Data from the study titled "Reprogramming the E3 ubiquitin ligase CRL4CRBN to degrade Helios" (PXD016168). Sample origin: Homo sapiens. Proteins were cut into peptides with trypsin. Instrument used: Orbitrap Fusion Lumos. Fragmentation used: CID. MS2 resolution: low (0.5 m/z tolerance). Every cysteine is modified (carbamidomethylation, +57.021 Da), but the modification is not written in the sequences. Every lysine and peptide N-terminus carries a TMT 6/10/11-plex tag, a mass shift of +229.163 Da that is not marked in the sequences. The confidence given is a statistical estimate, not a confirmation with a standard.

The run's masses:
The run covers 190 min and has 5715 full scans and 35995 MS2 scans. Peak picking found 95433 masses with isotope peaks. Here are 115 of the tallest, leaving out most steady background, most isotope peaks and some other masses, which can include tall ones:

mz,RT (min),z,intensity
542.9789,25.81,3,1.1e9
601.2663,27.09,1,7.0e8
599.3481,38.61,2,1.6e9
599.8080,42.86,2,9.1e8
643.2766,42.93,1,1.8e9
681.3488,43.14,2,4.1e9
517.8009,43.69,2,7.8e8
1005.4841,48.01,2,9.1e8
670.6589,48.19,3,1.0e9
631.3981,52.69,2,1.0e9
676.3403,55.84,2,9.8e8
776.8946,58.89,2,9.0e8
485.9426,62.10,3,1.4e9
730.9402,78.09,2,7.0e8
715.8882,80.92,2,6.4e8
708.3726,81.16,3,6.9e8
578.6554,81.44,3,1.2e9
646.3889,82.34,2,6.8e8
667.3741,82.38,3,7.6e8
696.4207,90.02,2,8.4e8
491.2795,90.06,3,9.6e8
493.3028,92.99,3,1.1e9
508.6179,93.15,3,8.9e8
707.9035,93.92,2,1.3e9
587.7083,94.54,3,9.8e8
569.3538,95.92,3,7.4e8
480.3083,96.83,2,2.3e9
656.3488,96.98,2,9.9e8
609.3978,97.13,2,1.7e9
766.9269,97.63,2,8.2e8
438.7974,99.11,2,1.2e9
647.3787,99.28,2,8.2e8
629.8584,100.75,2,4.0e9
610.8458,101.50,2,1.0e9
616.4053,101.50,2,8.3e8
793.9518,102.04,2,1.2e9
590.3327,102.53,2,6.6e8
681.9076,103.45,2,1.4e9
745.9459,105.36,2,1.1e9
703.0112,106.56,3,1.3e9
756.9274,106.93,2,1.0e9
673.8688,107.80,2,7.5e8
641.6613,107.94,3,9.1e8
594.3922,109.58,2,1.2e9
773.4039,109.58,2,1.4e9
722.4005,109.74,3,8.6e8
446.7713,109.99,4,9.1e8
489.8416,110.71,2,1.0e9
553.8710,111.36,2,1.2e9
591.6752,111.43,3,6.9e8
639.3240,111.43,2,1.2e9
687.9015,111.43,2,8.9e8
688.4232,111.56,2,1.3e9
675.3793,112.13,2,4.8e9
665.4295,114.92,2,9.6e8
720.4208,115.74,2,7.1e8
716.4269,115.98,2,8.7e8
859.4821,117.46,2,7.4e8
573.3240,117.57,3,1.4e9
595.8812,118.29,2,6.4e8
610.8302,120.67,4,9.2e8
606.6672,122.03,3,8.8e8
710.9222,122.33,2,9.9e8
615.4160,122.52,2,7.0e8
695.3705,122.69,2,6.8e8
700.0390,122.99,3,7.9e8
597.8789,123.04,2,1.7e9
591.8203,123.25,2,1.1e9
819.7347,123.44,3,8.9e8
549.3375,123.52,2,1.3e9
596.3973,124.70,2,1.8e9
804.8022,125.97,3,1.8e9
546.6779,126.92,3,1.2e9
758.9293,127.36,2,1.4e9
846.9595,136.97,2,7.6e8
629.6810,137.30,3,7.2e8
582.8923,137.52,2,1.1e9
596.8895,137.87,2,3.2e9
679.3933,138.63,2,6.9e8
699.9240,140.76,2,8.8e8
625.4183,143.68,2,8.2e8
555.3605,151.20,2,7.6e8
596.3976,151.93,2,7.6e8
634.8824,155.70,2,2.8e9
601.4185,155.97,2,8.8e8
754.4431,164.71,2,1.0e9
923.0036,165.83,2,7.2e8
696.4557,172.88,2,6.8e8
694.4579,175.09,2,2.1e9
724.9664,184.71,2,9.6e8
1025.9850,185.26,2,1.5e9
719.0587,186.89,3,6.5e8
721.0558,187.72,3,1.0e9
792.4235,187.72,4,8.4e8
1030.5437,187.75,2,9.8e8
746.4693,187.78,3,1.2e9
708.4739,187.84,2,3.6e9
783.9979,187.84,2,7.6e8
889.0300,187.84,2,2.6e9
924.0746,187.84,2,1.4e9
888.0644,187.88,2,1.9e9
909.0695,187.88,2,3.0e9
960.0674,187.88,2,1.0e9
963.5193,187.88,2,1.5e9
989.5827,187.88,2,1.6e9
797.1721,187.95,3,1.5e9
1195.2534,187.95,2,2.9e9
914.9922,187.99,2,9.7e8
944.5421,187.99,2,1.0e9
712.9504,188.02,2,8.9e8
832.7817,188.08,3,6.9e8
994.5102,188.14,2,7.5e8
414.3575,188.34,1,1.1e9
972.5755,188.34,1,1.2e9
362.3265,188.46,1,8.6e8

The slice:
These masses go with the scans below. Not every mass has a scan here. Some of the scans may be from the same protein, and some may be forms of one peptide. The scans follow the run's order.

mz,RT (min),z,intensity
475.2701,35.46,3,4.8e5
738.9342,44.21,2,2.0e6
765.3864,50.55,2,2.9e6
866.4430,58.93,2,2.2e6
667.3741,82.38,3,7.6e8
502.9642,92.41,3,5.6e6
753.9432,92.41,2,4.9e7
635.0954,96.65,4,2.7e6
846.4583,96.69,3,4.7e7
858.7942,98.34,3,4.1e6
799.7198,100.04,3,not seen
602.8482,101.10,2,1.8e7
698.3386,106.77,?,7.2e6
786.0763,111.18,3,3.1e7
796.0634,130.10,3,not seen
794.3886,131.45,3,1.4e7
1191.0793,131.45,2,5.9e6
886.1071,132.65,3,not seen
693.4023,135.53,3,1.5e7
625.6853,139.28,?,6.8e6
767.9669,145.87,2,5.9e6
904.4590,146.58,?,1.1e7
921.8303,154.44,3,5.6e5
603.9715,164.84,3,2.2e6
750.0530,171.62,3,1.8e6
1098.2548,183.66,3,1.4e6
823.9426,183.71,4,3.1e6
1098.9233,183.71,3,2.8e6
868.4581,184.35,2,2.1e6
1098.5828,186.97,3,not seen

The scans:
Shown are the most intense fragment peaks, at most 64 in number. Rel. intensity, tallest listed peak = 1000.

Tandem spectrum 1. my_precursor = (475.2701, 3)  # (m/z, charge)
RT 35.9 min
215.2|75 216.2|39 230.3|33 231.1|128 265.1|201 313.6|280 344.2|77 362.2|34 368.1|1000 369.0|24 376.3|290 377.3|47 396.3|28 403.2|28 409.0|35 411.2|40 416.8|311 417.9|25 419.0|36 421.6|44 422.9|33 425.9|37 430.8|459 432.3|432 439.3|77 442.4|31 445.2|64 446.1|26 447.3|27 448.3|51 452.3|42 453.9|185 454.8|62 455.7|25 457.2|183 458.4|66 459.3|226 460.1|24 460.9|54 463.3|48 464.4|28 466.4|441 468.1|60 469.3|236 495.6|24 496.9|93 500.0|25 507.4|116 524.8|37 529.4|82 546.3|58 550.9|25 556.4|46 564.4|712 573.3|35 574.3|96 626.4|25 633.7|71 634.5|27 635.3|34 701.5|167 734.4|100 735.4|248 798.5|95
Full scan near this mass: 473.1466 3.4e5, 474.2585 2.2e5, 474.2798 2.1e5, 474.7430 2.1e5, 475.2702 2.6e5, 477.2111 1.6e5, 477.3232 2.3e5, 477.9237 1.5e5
Candidate: AMPPPHGMK, probability 99%
Protein: SR-related and CTD-associated factor 4 (SCAF4, O95104)
Peaks accounted for: 376.3 (y1) | 507.4 (y2) | 564.4 (y3) | 701.5 (y4) | 798.5 (y5) | 448.3 (y6 2+) | 496.9 (y7 2+) | 432.3 (b2) | 529.4 (b3) | 626.4 (b4) | 313.6 (b4 2+) | 430.8 (b6 2+) | 459.3 (b7 2+) | 524.8 (b8 2+) | 469.3 (precursor-H2O 3+) | 377.3 (y1 iso1)

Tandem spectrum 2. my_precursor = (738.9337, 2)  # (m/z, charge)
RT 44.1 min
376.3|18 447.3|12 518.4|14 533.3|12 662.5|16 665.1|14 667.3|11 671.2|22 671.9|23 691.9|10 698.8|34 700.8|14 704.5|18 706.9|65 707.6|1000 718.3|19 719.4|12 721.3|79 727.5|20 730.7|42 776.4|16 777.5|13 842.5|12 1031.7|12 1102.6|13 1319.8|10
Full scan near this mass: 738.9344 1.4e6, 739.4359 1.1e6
Candidate: QM(ox)NVQLAAK, probability 90%
Protein: Voltage-gated hydrogen channel 1 (HVCN1, Q96D96)
Peaks accounted for: 376.3 (y1) | 518.4 (y3)

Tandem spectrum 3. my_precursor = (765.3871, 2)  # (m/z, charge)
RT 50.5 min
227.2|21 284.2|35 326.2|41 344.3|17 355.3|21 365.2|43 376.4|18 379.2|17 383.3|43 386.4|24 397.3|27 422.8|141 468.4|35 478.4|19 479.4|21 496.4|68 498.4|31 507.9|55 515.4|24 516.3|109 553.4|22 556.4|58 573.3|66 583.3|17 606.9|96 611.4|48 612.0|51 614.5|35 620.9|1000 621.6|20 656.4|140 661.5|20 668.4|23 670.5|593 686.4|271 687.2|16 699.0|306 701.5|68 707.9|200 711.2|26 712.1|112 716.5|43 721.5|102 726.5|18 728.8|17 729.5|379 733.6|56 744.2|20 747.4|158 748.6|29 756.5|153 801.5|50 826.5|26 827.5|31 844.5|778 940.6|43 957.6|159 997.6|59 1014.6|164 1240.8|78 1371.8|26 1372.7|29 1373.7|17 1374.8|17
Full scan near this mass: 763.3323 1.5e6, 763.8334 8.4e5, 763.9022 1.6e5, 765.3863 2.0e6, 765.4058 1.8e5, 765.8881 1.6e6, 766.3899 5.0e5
Candidate: REVDDLGPEVGD, probability 98%
Protein: ATP-dependent RNA helicase DHX15 (DHX15, O43143)
Peaks accounted for: 516.3 (y5) | 573.3 (y6) | 686.4 (y7) | 801.5 (y8) | 386.4 (b1) | 515.4 (b2) | 614.5 (b3) | 729.5 (b4) | 844.5 (b5) | 957.6 (b6) | 479.4 (b6 2+) | 1014.6 (b7) | 1240.8 (b9) | 620.9 (b9 2+) | 670.5 (b10 2+) | 699.0 (b11 2+) | 668.4 (y7-H2O) | 498.4 (b2-NH3) | 826.5 (b5-H2O) | 827.5 (b5-NH3) | 940.6 (b6-NH3) | 701.5 (a4) | 756.5 (precursor-H2O 2+)

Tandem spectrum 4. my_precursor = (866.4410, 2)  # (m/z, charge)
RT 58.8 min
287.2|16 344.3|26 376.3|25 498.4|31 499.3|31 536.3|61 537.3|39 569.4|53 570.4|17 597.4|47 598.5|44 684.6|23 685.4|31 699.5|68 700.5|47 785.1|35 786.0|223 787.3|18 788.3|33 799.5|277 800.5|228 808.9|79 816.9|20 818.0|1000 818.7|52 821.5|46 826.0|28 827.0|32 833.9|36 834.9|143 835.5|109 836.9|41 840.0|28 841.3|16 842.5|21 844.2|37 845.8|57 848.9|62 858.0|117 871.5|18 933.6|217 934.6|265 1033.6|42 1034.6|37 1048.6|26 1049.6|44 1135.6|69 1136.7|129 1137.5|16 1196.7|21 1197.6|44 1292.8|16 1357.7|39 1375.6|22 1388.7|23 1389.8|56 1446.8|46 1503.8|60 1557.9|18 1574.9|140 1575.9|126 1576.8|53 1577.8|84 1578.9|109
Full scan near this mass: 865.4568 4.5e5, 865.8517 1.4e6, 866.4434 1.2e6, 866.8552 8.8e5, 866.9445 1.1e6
Candidate: GGPGVSDAYYCK, probability 99%
Protein: PHD finger-like domain-containing protein 5A (PHF5A, Q7RTV0)
Peaks accounted for: 376.3 (y1) | 536.3 (y2) | 699.5 (y3) | 933.6 (y5) | 1048.6 (y6) | 1135.6 (y7) | 1388.7 (y10) | 287.2 (b1) | 344.3 (b2) | 498.4 (b4) | 597.4 (b5) | 684.6 (b6) | 799.5 (b7) | 1033.6 (b9) | 1196.7 (b10) | 569.4 (a5) | 842.5 (a8)

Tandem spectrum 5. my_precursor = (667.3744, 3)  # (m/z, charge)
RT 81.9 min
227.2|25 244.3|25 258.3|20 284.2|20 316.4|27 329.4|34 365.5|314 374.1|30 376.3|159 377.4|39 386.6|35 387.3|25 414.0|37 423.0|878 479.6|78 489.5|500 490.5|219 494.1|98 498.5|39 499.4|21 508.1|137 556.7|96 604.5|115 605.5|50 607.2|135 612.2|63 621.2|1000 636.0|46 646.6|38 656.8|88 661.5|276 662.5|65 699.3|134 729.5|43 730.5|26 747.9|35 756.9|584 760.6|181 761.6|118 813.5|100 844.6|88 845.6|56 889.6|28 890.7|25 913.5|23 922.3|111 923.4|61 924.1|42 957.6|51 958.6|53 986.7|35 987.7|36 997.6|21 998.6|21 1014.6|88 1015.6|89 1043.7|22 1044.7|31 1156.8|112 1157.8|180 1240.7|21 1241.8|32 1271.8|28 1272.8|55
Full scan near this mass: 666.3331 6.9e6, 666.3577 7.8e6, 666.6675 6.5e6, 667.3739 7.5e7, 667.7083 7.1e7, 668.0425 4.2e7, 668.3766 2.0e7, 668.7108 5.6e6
Relative to scan 3, the neutral mass is about 470.34 Da heavier. Shared peaks include scan 3's b4, b5, b6, b7, b9, b9 2+ and b11 2+. Moved by the same mass: that scan's y5 to 986.7 (y7 here), y6 to 1043.7 (y8 here), y7 to 1156.8 (y9 here), y8 to 1271.8 (y10 here).
Candidate: REVDDLGPEVGDIK, probability 99%
Protein: ATP-dependent RNA helicase DHX15 (DHX15, O43143)
Peaks accounted for: 376.3 (y1) | 489.5 (y2) | 604.5 (y3) | 661.5 (y4) | 760.6 (y5) | 889.6 (y6) | 986.7 (y7) | 494.1 (y7 2+) | 1043.7 (y8) | 1156.8 (y9) | 1271.8 (y10) | 729.5 (b4) | 365.5 (b4 2+) | 844.6 (b5) | 423.0 (b5 2+) | 957.6 (b6) | 1014.6 (b7) | 508.1 (b7 2+) | 556.7 (b8 2+) | 1240.7 (b9) | 621.2 (b9 2+) | 699.3 (b11 2+) | 498.5 (b2-NH3) | 997.6 (b7-NH3) | 377.4 (y1 iso1) | 490.5 (y2 iso1) | 605.5 (y3 iso1) | 662.5 (y4 iso1) | 730.5 (b4 iso1) | 845.6 (b5 iso1)

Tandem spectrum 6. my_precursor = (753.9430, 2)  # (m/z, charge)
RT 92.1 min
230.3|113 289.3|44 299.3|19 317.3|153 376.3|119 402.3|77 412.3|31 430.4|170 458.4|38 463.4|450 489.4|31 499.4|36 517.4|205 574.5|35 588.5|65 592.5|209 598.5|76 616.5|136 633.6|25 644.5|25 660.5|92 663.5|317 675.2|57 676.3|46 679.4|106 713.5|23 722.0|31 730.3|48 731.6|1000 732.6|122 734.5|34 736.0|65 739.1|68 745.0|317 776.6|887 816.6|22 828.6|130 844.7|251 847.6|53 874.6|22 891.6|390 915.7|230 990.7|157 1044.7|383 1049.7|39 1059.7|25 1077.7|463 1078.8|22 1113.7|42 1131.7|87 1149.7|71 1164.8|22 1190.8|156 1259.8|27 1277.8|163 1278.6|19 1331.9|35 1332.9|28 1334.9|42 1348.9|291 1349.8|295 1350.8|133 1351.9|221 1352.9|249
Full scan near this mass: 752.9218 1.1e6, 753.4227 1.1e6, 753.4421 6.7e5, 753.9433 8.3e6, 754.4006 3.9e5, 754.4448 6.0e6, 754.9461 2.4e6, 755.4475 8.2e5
Candidate: SISVDLAESK, probability 99%
Protein: Kinetochore-associated protein DSN1 homolog (DSN1, Q9H410)
Peaks accounted for: 376.3 (y1) | 463.4 (y2) | 592.5 (y3) | 663.5 (y4) | 776.6 (y5) | 891.6 (y6) | 990.7 (y7) | 1077.7 (y8) | 1190.8 (y9) | 317.3 (b1) | 430.4 (b2) | 517.4 (b3) | 616.5 (b4) | 731.6 (b5) | 844.7 (b6) | 915.7 (b7) | 1044.7 (b8) | 1131.7 (b9) | 574.5 (y3-H2O) | 874.6 (y6-NH3) | 1059.7 (y8-H2O) | 412.3 (b2-H2O) | 499.4 (b3-H2O) | 598.5 (b4-H2O) | 713.5 (b5-H2O) | 1113.7 (b9-H2O) | 289.3 (a1) | 402.3 (a2) | 489.4 (a3) | 588.5 (a4) | 816.6 (a6) | 745.0 (precursor-H2O 2+) | 732.6 (b5 iso1) | 1078.8 (y8 iso1)

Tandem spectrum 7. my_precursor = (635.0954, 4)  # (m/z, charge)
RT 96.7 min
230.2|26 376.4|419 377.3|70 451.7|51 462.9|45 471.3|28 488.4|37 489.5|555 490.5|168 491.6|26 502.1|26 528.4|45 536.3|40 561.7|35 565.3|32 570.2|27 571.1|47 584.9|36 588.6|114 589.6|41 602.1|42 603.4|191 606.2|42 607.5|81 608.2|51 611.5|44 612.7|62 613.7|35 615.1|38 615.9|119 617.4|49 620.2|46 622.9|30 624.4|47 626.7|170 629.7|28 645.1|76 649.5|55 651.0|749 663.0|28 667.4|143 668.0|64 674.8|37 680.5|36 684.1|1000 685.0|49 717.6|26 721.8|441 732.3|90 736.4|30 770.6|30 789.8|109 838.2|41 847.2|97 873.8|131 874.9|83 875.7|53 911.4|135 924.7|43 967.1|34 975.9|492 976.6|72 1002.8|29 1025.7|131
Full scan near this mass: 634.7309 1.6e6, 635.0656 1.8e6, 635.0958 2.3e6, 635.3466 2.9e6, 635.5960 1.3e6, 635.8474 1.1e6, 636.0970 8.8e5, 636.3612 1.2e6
Candidate: KPEYDLEEDDQEVLK, probability 99%
Protein: Origin recognition complex subunit 2 (ORC2, Q13416)
Peaks accounted for: 376.4 (y1) | 489.5 (y2) | 588.6 (y3) | 717.6 (y4) | 976.6 (b4) | 732.3 (b8 2+) | 789.8 (b9 2+) | 847.2 (b10 2+) | 911.4 (b11 2+) | 667.4 (y9 2+ or b7 2+) | 975.9 (y14 2+ or b12 2+) | 377.3 (y1 iso1) | 490.5 (y2 iso1) | 589.6 (y3 iso1)

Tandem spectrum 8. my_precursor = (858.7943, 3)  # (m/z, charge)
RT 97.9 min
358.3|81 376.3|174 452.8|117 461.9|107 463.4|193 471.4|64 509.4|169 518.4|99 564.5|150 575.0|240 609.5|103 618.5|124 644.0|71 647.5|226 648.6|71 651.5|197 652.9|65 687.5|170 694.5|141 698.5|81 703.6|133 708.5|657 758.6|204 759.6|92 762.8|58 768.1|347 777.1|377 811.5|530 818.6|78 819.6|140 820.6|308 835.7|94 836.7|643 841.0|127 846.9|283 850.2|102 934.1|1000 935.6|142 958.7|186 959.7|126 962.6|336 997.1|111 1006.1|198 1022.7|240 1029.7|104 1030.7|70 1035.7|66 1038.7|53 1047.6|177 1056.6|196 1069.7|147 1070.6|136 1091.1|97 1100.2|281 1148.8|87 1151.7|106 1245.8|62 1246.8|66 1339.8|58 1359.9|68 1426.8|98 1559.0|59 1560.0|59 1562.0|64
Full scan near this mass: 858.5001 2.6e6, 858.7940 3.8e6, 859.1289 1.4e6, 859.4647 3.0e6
Candidate: EEPLHSIISSTESVQGSTSK, probability 99%
Protein: Heat shock protein 75 kDa, mitochondrial (TRAP1, Q12931)
Peaks accounted for: 376.3 (y1) | 463.4 (y2) | 564.5 (y3) | 651.5 (y4) | 708.5 (y5) | 836.7 (y6) | 935.6 (y7) | 1022.7 (y8) | 1151.7 (y9) | 1339.8 (y11) | 1426.8 (y12) | 698.5 (b4) | 461.9 (b6 2+) | 1035.7 (b7) | 518.4 (b7 2+) | 1148.8 (b8) | 575.0 (b8 2+) | 777.1 (b12 2+) | 820.6 (b13 2+) | 934.1 (b15 2+) | 962.6 (b16 2+) | 1006.1 (b17 2+) | 1056.6 (b18 2+) | 358.3 (y1-H2O) | 819.6 (y6-NH3) | 652.9 (b10-H2O 2+) | 703.6 (b11-H2O 2+) | 768.1 (b12-H2O 2+) | 811.5 (b13-H2O 2+) | 997.1 (b17-H2O 2+) | 1047.6 (b18-H2O 2+) | 1091.1 (b19-H2O 2+) | 618.5 (b9 2+ or y10-NH3 2+)

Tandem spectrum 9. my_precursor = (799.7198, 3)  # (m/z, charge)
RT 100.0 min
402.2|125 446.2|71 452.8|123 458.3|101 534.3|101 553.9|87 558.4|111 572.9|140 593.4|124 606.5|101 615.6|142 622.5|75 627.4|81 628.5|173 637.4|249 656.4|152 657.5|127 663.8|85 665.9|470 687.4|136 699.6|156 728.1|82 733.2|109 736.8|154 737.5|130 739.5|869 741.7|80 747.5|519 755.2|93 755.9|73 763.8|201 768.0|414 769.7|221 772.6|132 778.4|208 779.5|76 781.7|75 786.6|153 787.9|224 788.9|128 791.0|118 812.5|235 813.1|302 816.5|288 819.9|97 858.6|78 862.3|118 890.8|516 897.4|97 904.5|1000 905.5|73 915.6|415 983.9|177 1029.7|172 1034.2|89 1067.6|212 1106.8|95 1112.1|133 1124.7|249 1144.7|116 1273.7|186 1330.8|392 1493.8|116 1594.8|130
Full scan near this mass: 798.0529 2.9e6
Candidate: GASLEEVNDEGYTPLM(ox)EAAR, probability 99%
Protein: Ankyrin repeat domain-containing protein 17 (ANKRD17, O75179)
Peaks accounted for: 446.2 (y4) | 593.4 (y5) | 402.2 (y7 2+) | 904.5 (y8) | 452.8 (y8 2+) | 1067.6 (y9) | 534.3 (y9 2+) | 1124.7 (y10) | 627.4 (y11 2+) | 558.4 (b4) | 687.4 (b5) | 816.5 (b6) | 915.6 (b7) | 1029.7 (b8) | 1144.7 (b9) | 1273.7 (b10) | 637.4 (b10 2+) | 1330.8 (b11) | 665.9 (b11 2+) | 1493.8 (b12) | 747.5 (b12 2+) | 1594.8 (b13) | 1112.1 (b19 2+) | 553.9 (y10-H2O 2+) | 628.5 (b10-H2O 2+) | 905.5 (y8 iso1)

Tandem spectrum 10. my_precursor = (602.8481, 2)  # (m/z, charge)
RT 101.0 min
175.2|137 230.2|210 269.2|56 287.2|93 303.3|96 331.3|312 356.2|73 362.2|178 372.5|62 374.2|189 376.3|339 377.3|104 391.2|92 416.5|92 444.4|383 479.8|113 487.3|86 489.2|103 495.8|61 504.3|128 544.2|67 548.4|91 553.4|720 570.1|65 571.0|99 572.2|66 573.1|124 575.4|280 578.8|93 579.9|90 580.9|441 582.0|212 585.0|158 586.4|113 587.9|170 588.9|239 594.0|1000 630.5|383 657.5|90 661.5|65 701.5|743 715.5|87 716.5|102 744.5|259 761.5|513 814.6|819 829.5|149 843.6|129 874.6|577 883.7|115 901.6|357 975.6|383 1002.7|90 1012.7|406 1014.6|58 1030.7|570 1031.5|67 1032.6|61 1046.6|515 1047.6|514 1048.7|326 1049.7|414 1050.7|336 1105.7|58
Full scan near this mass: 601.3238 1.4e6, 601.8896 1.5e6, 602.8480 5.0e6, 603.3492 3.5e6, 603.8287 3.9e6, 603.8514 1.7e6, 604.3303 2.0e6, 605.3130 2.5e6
Candidate: TLWALSER, probability 99%
Protein: WW domain-containing oxidoreductase (WWOX, Q9NZC7)
Peaks accounted for: 175.2 (y1) | 391.2 (y3) | 504.3 (y4) | 575.4 (y5) | 761.5 (y6) | 874.6 (y7) | 331.3 (b1) | 444.4 (b2) | 630.5 (b3) | 701.5 (b4) | 814.6 (b5) | 901.6 (b6) | 1030.7 (b7) | 287.2 (y2-NH3) | 374.2 (y3-NH3) | 487.3 (y4-NH3) | 744.5 (y6-NH3) | 372.5 (y6-H2O 2+) | 883.7 (b6-H2O) | 1012.7 (b7-H2O) | 303.3 (a1) | 416.5 (a2) | 1002.7 (a7) | 594.0 (precursor-H2O 2+) | 1031.5 (b7 iso1)

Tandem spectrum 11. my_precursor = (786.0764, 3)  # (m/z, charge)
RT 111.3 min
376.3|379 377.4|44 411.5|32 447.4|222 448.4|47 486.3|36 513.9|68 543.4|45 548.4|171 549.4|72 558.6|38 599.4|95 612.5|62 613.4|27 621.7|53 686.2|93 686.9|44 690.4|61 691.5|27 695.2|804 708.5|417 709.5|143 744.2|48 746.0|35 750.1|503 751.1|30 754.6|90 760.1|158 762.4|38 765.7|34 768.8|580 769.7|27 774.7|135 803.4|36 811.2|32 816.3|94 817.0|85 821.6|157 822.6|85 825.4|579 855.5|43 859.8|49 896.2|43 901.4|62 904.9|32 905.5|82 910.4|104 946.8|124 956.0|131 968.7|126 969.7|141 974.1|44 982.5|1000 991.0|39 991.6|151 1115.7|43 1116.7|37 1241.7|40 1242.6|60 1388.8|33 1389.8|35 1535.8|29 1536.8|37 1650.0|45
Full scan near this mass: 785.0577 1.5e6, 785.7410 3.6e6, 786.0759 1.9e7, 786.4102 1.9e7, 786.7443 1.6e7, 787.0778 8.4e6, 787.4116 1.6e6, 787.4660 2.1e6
Candidate: ANAGPNTNGSQFFICTAK, probability 99%
Protein: Peptidyl-prolyl cis-trans isomerase A (PPIA, P62937) (or a close relative)
Peaks accounted for: 376.3 (y1) | 447.4 (y2) | 548.4 (y3) | 708.5 (y4) | 821.6 (y5) | 411.5 (y5 2+) | 968.7 (y6) | 1115.7 (y7) | 558.6 (y7 2+) | 486.3 (b3) | 543.4 (b4) | 754.6 (b6) | 855.5 (b7) | 969.7 (b8) | 513.9 (b9 2+) | 1241.7 (b11) | 1388.8 (b12) | 695.2 (b12 2+) | 1535.8 (b13) | 768.8 (b13 2+) | 825.4 (b14 2+) | 690.4 (y4-H2O) | 816.3 (b14-H2O 2+) | 896.2 (b15-H2O 2+) | 946.8 (b16-H2O 2+) | 686.2 (b12-H2O 2+ or y10-NH3 2+) | 377.4 (y1 iso1) | 448.4 (y2 iso1) | 549.4 (y3 iso1) | 709.5 (y4 iso1) | 822.6 (y5 iso1) | 1116.7 (y7 iso1) | 1389.8 (b12 iso1)

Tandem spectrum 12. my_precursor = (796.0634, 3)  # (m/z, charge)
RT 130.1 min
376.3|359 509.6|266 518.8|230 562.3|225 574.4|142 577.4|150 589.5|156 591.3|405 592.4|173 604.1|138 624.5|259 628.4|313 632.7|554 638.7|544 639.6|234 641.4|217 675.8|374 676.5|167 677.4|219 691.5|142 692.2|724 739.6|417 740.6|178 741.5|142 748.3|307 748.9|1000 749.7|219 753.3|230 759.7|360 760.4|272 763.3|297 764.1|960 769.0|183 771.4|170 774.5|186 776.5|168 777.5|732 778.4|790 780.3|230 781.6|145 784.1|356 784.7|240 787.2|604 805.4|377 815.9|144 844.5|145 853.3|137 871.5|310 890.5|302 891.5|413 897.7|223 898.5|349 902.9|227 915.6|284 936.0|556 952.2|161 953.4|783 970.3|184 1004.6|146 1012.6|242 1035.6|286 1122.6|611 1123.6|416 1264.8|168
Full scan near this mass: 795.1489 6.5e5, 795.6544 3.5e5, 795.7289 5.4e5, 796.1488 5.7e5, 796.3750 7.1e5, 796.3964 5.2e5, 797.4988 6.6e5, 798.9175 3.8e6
Candidate: M(ox)LNSNTESPYLIWNNSTR at M+1, probability 70%; or M(ox)LNSN(deam)TESPYLIWNNSTR, probability 25%
The 1 Da shift has two readings: isotope or deamidation.
Protein: DnaJ homolog subfamily C member 13 (DNAJC13, O75165)
Peaks accounted for, taking the likeliest candidate: 591.3 (y5) | 777.5 (y6) | 890.5 (y7) | 632.7 (y10 2+) | 675.8 (y11 2+) | 891.5 (y15 2+) | 691.5 (b4) | 1035.6 (b7) | 1122.6 (b8) | 692.2 (b10 2+) | 748.3 (b11 2+) | 760.4 (y6-NH3) | 739.6 (b11-H2O 2+) | 805.4 (b12 2+ or b5) | 592.4 (y5 iso1) | 1123.6 (b8 iso1)

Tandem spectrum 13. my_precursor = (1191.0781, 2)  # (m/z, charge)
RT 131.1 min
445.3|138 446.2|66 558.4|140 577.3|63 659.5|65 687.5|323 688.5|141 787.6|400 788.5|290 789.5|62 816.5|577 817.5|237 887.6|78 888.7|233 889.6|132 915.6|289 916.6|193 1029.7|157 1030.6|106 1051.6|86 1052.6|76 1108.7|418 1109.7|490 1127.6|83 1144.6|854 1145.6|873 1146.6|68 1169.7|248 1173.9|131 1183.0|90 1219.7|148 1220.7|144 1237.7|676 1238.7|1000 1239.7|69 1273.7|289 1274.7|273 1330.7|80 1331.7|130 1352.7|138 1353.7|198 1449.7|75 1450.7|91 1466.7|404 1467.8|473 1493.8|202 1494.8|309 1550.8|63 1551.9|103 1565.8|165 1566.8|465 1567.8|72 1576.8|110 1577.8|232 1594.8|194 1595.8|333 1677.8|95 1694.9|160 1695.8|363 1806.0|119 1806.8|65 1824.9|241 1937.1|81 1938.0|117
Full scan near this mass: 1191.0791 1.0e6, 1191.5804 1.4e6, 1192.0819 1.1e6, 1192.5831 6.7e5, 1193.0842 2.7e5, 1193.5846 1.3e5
Compared with scan 9, this peptide measures about 16.00 Da lighter. Shared peaks include scan 9's b6, b7, b8, b9, b10, b11, b12 and b13. Moved by the same mass: that scan's y5 to 577.3, y8 to 888.7, y9 to 1051.6, y10 to 1108.7.
Candidate: GASLEEVNDEGYTPLMEAAR, probability 99%
Protein: Ankyrin repeat domain-containing protein 17 (ANKRD17, O75179)
Peaks accounted for: 577.3 (y5) | 787.6 (y7) | 888.7 (y8) | 1051.6 (y9) | 1108.7 (y10) | 1237.7 (y11) | 1352.7 (y12) | 1466.7 (y13) | 1565.8 (y14) | 1694.9 (y15) | 1937.1 (y17) | 445.3 (b3) | 558.4 (b4) | 687.5 (b5) | 816.5 (b6) | 915.6 (b7) | 1029.7 (b8) | 1144.6 (b9) | 1273.7 (b10) | 1330.7 (b11) | 1493.8 (b12) | 1594.8 (b13) | 1219.7 (y11-H2O) | 1449.7 (y13-NH3) | 1677.8 (y15-NH3) | 1806.0 (y16-H2O) | 1127.6 (b9-NH3) | 1576.8 (b13-H2O) | 1577.8 (b13-NH3) | 659.5 (a5) | 887.6 (a7) | 1183.0 (precursor-NH3 2+) | 688.5 (b5 iso1) | 817.5 (b6 iso1) | 889.6 (y8 iso1) | 916.6 (b7 iso1) | 1030.6 (b8 iso1) | 1274.7 (b10 iso1) | 1938.0 (y17 iso1)

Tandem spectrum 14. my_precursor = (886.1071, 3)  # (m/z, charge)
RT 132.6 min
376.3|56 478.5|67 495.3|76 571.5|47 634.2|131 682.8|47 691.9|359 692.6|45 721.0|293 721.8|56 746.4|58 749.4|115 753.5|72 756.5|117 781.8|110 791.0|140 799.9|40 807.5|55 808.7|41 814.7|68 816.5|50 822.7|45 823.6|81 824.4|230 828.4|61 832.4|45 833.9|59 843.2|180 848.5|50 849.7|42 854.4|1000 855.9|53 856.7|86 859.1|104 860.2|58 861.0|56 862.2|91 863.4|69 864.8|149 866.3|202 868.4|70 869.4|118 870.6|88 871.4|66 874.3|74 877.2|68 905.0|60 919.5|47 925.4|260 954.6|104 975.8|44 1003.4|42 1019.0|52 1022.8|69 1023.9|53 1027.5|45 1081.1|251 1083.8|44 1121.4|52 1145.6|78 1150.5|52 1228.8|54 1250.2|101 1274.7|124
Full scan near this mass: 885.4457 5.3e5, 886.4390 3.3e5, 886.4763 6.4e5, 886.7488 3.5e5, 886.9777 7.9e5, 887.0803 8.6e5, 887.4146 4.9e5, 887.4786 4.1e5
Candidate: LLDRFDYDDEPEAVEES(fo)K, probability 85%
Protein: SR-related and CTD-associated factor 4 (SCAF4, O95104)
Peaks accounted for: 376.3 (y1) | 749.4 (y4) | 848.5 (y5) | 919.5 (y6) | 1145.6 (y8) | 1274.7 (y9) | 571.5 (b3) | 495.3 (b6 2+) | 634.2 (b8 2+) | 691.9 (b9 2+) | 756.5 (b10 2+) | 869.4 (b12 2+) | 905.0 (b13 2+) | 954.6 (b14 2+) | 856.7 (b5-H2O)

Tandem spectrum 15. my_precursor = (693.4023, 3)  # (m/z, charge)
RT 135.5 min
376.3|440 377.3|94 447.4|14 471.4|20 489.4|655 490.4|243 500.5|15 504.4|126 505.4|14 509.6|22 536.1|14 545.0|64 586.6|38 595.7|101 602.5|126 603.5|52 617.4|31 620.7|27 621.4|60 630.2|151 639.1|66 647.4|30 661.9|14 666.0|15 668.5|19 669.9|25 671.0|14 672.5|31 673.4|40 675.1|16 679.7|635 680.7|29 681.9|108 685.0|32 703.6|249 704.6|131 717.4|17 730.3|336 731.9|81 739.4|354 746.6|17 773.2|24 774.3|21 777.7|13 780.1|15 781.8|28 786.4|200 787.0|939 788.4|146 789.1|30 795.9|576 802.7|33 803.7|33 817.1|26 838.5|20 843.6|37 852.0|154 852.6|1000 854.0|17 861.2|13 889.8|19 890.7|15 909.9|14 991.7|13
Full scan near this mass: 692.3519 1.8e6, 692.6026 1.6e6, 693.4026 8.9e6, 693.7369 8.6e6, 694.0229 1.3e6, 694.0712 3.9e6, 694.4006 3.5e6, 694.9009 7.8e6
Candidate: DHGYTTLATSVTLLK, probability 99%
Protein: SWI/SNF-related matrix-associated actin-dependent regulator of chromatin subfamily B member 1 (SMARCB1, Q12824)
Peaks accounted for: 376.3 (y1) | 489.4 (y2) | 602.5 (y3) | 703.6 (y4) | 802.7 (y5) | 509.6 (b7 2+) | 545.0 (b8 2+) | 595.7 (b9 2+) | 739.4 (b12 2+) | 852.0 (b14 2+) | 471.4 (y2-H2O) | 786.4 (b13-H2O 2+ or b5-NH3) | 377.3 (y1 iso1) | 490.4 (y2 iso1) | 603.5 (y3 iso1) | 704.6 (y4 iso1)

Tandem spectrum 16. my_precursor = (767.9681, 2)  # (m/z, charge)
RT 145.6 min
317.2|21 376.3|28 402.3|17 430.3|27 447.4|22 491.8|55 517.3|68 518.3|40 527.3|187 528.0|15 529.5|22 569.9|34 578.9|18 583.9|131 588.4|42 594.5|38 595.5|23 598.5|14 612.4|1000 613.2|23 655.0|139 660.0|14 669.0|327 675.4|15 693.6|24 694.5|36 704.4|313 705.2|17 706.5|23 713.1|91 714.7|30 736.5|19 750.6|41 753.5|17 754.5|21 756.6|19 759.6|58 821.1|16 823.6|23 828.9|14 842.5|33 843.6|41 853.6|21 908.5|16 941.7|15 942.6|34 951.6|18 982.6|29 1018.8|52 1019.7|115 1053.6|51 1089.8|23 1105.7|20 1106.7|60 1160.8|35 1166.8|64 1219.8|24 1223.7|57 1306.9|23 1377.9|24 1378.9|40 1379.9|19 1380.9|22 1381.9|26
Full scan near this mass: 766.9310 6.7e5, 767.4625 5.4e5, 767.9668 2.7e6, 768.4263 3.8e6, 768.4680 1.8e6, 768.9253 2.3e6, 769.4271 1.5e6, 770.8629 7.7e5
Candidate: SLSPVEVFAK, probability 90%
Protein: Kinetochore-associated protein DSN1 homolog (DSN1, Q9H410)
Peaks accounted for: 376.3 (y1) | 447.4 (y2) | 594.5 (y3) | 693.6 (y4) | 1018.8 (y7) | 1105.7 (y8) | 317.2 (b1) | 517.3 (b3) | 842.5 (b6)

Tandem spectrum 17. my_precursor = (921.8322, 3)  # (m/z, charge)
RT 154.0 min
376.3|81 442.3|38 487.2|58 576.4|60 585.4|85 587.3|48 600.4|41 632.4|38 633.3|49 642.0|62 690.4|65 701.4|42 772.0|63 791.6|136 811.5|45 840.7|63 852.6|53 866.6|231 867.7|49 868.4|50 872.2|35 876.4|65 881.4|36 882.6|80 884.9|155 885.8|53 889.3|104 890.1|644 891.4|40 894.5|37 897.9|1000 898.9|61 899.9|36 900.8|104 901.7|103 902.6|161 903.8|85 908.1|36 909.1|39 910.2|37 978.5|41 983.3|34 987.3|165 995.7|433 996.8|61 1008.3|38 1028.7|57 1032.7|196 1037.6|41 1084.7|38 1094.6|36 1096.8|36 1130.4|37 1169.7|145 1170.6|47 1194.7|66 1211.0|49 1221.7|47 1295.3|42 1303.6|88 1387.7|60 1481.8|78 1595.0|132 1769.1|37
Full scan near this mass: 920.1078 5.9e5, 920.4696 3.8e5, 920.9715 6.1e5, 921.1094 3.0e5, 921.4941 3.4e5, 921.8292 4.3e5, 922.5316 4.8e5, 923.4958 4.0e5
Candidate: none found

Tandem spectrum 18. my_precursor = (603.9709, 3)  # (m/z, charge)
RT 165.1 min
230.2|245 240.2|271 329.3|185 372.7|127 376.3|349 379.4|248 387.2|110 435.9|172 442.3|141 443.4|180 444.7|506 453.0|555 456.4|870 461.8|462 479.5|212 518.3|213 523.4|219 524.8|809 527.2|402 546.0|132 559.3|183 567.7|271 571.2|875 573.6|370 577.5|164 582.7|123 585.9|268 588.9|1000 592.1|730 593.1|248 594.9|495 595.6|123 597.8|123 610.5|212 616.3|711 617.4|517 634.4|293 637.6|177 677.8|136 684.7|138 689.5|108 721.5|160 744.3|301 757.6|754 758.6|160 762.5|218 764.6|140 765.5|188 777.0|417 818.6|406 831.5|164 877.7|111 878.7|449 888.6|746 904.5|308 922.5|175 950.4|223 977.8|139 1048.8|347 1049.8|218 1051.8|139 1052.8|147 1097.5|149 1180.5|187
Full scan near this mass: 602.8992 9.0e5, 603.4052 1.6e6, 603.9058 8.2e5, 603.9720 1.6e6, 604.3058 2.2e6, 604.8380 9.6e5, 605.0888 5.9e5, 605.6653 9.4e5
Candidate: IIPGFMCQGGDFT(-h2o)R, probability 80%; or IIPGFMCQGGD(-h2o)FTR, probability 10%
The fragments leave the site open.
Protein: Peptidyl-prolyl cis-trans isomerase A (PPIA, P62937) (or a close relative)
Peaks accounted for, taking the likeliest candidate: 577.5 (y5) | 634.4 (y6) | 762.5 (y7) | 922.5 (y8) | 461.8 (y8 2+) | 527.2 (y9 2+) | 677.8 (y12 2+) | 456.4 (b2) | 610.5 (b4) | 757.6 (b5) | 888.6 (b6) | 1048.8 (b7) | 524.8 (b7 2+) | 588.9 (b8 2+) | 777.0 (b12 2+) | 818.6 (b13 2+) | 240.2 (y2-H2O) | 559.3 (y5-H2O) | 758.6 (b5 iso1) | 1049.8 (b7 iso1)

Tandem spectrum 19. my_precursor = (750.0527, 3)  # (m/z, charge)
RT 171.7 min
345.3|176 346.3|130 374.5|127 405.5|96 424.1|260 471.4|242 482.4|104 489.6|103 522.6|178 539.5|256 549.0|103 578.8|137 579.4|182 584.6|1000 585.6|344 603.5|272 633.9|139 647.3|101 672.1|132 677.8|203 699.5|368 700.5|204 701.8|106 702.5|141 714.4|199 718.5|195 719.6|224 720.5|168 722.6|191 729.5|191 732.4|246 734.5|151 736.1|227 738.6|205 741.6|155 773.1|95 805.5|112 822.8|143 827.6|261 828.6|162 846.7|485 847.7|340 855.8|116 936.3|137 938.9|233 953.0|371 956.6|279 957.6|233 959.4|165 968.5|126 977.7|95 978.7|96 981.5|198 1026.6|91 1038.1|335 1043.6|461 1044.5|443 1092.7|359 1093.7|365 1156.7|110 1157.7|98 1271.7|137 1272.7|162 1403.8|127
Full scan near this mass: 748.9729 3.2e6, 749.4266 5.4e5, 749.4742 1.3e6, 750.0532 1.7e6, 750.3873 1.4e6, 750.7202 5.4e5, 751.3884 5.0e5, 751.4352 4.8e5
Candidate: AAVLYVMDLSEQCGHGLR, probability 99%
Protein: GTP-binding protein 4 (GTPBP4, Q9BZE4)
Peaks accounted for: 345.3 (y3) | 482.4 (y4) | 539.5 (y5) | 699.5 (y6) | 827.6 (y7) | 956.6 (y8) | 1043.6 (y9) | 522.6 (y9 2+) | 1156.7 (y10) | 578.8 (y10 2+) | 1271.7 (y11) | 471.4 (b3) | 584.6 (b4) | 846.7 (b6) | 977.7 (b7) | 1092.7 (b8) | 603.5 (b9 2+) | 647.3 (b10 2+) | 855.8 (b13 2+) | 1026.6 (y9-NH3) | 729.5 (b5-H2O) | 719.6 (a5) | 585.6 (b4 iso1) | 700.5 (y6 iso1) | 828.6 (y7 iso1) | 847.7 (b6 iso1) | 1157.7 (y10 iso1)

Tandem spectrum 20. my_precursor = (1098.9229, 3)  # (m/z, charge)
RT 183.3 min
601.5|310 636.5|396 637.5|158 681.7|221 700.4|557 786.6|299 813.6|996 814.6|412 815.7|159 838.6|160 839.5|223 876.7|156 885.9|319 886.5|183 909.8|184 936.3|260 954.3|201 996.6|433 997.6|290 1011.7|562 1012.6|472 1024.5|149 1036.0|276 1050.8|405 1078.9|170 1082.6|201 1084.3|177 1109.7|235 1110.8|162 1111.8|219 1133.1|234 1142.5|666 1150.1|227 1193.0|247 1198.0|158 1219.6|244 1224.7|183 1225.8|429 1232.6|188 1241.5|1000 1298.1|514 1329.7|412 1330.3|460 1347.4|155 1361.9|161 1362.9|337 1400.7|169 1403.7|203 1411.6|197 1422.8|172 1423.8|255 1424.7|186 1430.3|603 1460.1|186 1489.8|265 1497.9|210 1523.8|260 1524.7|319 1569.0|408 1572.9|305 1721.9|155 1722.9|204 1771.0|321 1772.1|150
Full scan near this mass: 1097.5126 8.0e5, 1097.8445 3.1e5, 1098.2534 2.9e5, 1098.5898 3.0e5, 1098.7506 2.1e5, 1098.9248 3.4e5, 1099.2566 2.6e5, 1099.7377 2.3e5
Candidate: ANGEVLPTPGQETPTPIHDLSASDFLK at M+2, probability 80%; or ANGEVLPTPGQ(deam)ETPTPIHDLSASDFLK at M+1, probability 20%
The 1 Da shift has two readings: isotope or deamidation.
Protein: LysM and putative peptidoglycan-binding domain-containing protein 1 (LYSMD1, Q96S90)
Peaks accounted for, taking the likeliest candidate: 636.5 (y3) | 838.6 (y5) | 996.6 (y7) | 1109.7 (y8) | 1224.7 (y9) | 1361.9 (y10) | 681.7 (y10 2+) | 786.6 (y12 2+) | 885.9 (y14 2+) | 936.3 (y15 2+) | 1411.6 (y24 2+) | 601.5 (b4) | 700.4 (b5) | 813.6 (b6) | 1011.7 (b8) | 1422.8 (b12) | 1523.8 (b13) | 1721.9 (b15) | 1193.0 (b21 2+) | 1329.7 (b24 2+) | 876.7 (y14-H2O 2+) | 909.8 (y6 or b16 2+) | 637.5 (y3 iso1) | 814.6 (b6 iso1) | 997.6 (y7 iso1) | 1110.8 (y8 iso1) | 1722.9 (b15 iso1)

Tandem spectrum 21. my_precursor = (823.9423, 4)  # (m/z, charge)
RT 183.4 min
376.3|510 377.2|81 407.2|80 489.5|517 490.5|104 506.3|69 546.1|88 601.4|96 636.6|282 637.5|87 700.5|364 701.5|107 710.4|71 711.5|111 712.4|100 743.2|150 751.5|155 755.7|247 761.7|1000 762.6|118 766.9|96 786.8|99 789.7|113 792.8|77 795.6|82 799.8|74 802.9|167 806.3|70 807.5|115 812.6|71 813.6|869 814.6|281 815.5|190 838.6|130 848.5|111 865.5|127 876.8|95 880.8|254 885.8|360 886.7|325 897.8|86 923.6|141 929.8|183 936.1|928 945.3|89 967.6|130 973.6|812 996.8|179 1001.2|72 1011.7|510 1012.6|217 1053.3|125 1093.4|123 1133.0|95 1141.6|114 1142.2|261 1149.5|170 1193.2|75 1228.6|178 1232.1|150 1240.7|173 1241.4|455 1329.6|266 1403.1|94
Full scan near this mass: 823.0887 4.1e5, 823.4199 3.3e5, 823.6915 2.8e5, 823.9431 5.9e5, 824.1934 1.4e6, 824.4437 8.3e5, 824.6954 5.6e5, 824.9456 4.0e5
Candidate: ANGEVLPTPGQETPTPIHDLSASDFLK, probability 99%
Protein: LysM and putative peptidoglycan-binding domain-containing protein 1 (LYSMD1, Q96S90)
Peaks accounted for: 376.3 (y1) | 489.5 (y2) | 636.6 (y3) | 751.5 (y4) | 838.6 (y5) | 885.8 (y14 2+) | 936.1 (y15 2+) | 710.4 (y17 3+) | 1093.4 (y18 2+) | 1141.6 (y19 2+) | 761.7 (y19 3+) | 1240.7 (y21 2+) | 865.5 (y22 3+) | 601.4 (b4) | 700.5 (b5) | 813.6 (b6) | 1011.7 (b8) | 1149.5 (b20 2+) | 1228.6 (b22 2+) | 1329.6 (b24 2+) | 876.8 (y14-H2O 2+) | 377.2 (y1 iso1) | 490.5 (y2 iso1) | 637.5 (y3 iso1) | 701.5 (b5 iso1) | 814.6 (b6 iso1) | 1012.6 (b8 iso1)

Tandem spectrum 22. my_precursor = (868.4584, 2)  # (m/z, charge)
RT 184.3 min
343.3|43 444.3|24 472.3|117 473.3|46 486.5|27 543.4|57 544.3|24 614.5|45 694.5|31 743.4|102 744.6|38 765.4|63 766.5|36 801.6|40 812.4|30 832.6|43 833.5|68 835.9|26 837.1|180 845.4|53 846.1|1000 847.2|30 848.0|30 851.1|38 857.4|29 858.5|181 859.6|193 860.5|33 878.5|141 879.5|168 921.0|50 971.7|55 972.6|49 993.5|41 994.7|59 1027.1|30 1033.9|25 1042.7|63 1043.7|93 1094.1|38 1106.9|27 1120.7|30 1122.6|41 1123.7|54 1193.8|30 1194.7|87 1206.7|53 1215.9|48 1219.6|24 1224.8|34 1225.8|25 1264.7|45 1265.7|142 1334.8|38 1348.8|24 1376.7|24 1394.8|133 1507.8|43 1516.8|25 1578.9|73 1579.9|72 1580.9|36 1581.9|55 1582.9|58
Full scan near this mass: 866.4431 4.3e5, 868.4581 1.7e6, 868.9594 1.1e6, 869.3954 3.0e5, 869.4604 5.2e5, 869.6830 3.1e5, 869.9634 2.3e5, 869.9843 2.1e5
Candidate: LEAAEDIAYQLS(fo)R, probability 80%
Protein: Prohibitin 1 (PHB1, P35232), if the peptide is right
Peaks accounted for: 694.5 (y5) | 765.4 (y6) | 878.5 (y7) | 993.5 (y8) | 1122.6 (y9) | 1264.7 (y11) | 343.3 (b1) | 472.3 (b2) | 543.4 (b3) | 614.5 (b4) | 743.4 (b5) | 858.5 (b6) | 971.7 (b7) | 1042.7 (b8) | 1376.7 (y12-NH3) | 444.3 (a2) | 859.6 (precursor-H2O 2+) | 473.3 (b2 iso1) | 544.3 (b3 iso1) | 744.6 (b5 iso1) | 766.5 (y6 iso1)

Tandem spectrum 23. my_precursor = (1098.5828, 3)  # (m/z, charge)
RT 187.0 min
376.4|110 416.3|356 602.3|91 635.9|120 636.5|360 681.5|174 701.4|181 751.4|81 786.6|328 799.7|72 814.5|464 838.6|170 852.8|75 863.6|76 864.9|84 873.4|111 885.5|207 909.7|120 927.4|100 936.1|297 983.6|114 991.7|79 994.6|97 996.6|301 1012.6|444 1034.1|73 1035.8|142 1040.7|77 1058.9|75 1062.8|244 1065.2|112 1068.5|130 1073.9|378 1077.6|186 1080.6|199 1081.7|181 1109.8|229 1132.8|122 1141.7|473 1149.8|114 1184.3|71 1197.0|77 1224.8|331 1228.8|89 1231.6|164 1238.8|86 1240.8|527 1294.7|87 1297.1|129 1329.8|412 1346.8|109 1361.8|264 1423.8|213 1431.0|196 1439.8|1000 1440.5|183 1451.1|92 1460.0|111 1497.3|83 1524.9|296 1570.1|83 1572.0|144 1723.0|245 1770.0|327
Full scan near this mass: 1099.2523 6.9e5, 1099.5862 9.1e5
Compared with scan 21, this peptide measures about 0.99 Da heavier. Recurring here: that scan's y1, y3, y4, y5, y14 2+, y15 2+, y19 2+ and y21 2+.
Candidate: AN(deam)GEVLPTPGQETPTPIHDLSASDFLK, probability 95%
Protein: LysM and putative peptidoglycan-binding domain-containing protein 1 (LYSMD1, Q96S90)
Peaks accounted for: 376.4 (y1) | 636.5 (y3) | 751.4 (y4) | 838.6 (y5) | 909.7 (y6) | 996.6 (y7) | 1109.8 (y8) | 1224.8 (y9) | 1361.8 (y10) | 681.5 (y10 2+) | 1572.0 (y12) | 786.6 (y12 2+) | 1770.0 (y14) | 885.5 (y14 2+) | 936.1 (y15 2+) | 1141.7 (y19 2+) | 1240.8 (y21 2+) | 1297.1 (y22 2+) | 1346.8 (y23 2+) | 1439.8 (y25 2+) | 1497.3 (y26 2+) | 416.3 (b2) | 602.3 (b4) | 701.4 (b5) | 814.5 (b6) | 1012.6 (b8) | 1294.7 (b11) | 1423.8 (b12) | 1524.9 (b13) | 1723.0 (b15) | 1035.8 (b18 2+) | 1149.8 (b20 2+) | 1228.8 (b22 2+) | 1329.8 (b24 2+) | 1460.0 (b26 2+) | 991.7 (y16-H2O 2+) | 1132.8 (y19-H2O 2+) | 1431.0 (y25-H2O 2+) | 994.6 (b8-H2O) | 1184.3 (b21-H2O 2+)

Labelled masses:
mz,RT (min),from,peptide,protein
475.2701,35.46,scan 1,AMPPPHGMK,SCAF4
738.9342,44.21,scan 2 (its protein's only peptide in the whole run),QM(ox)NVQLAAK,HVCN1 (rests on one peptide)
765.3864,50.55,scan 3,REVDDLGPEVGD,DHX15
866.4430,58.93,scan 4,GGPGVSDAYYCK,PHF5A
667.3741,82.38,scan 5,REVDDLGPEVGDIK,DHX15
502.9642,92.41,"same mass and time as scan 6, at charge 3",SISVDLAESK,DSN1
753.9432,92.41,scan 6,SISVDLAESK,DSN1
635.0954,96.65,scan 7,KPEYDLEEDDQEVLK,ORC2
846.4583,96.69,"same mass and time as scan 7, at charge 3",KPEYDLEEDDQEVLK,ORC2
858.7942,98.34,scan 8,EEPLHSIISSTESVQGSTSK,TRAP1
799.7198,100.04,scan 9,GASLEEVNDEGYTPLM(ox)EAAR,ANKRD17
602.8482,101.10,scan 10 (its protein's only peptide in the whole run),TLWALSER,WWOX (rests on one peptide)
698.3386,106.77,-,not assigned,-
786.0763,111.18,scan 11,ANAGPNTNGSQFFICTAK,PPIA (or a close relative)
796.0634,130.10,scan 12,M(ox)LNSNTESPYLIWNNSTR at M+1 (uncertain),DNAJC13
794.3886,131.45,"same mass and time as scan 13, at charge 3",GASLEEVNDEGYTPLMEAAR,ANKRD17
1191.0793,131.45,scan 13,GASLEEVNDEGYTPLMEAAR,ANKRD17
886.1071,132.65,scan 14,LLDRFDYDDEPEAVEES(fo)K,SCAF4
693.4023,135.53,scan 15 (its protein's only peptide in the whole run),DHGYTTLATSVTLLK,SMARCB1 (rests on one peptide)
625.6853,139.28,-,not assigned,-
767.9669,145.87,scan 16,SLSPVEVFAK,DSN1
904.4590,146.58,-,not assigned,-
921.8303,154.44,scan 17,not assigned,-
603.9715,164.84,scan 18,IIPGFMCQGGDFT(-h2o)R (site uncertain),PPIA (or a close relative)
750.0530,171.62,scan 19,AAVLYVMDLSEQCGHGLR,GTPBP4
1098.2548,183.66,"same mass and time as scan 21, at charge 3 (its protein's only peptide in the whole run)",ANGEVLPTPGQETPTPIHDLSASDFLK,LYSMD1 (rests on one peptide)
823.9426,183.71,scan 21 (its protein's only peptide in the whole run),ANGEVLPTPGQETPTPIHDLSASDFLK,LYSMD1 (rests on one peptide)
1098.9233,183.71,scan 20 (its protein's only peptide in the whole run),ANGEVLPTPGQETPTPIHDLSASDFLK at M+2 (uncertain),LYSMD1 (rests on one peptide)
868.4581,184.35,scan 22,LEAAEDIAYQLS(fo)R (uncertain),"PHB1, if the peptide is right"
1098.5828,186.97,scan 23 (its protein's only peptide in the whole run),AN(deam)GEVLPTPGQETPTPIHDLSASDFLK,LYSMD1 (rests on one peptide)

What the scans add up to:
- Scans 1 and 14: 2 peptides of SR-related and CTD-associated factor 4 (SCAF4, O95104). These scans cover residues 261-278 and 898-906 of its 1147 residues.
- Scans 3 and 5: 2 peptides of ATP-dependent RNA helicase DHX15 (DHX15, O43143). These scans cover residues 371-384 of its 795 residues.
- Scans 6 and 16: 2 peptides of Kinetochore-associated protein DSN1 homolog (DSN1, Q9H410). These scans cover residues 28-37 and 123-132 of its 356 residues.
- Scans 11 and 18: 2 peptides of Peptidyl-prolyl cis-trans isomerase A (PPIA, P62937). These scans cover residues 56-69 and 101-118 of its 165 residues. Each could also come from a close relative.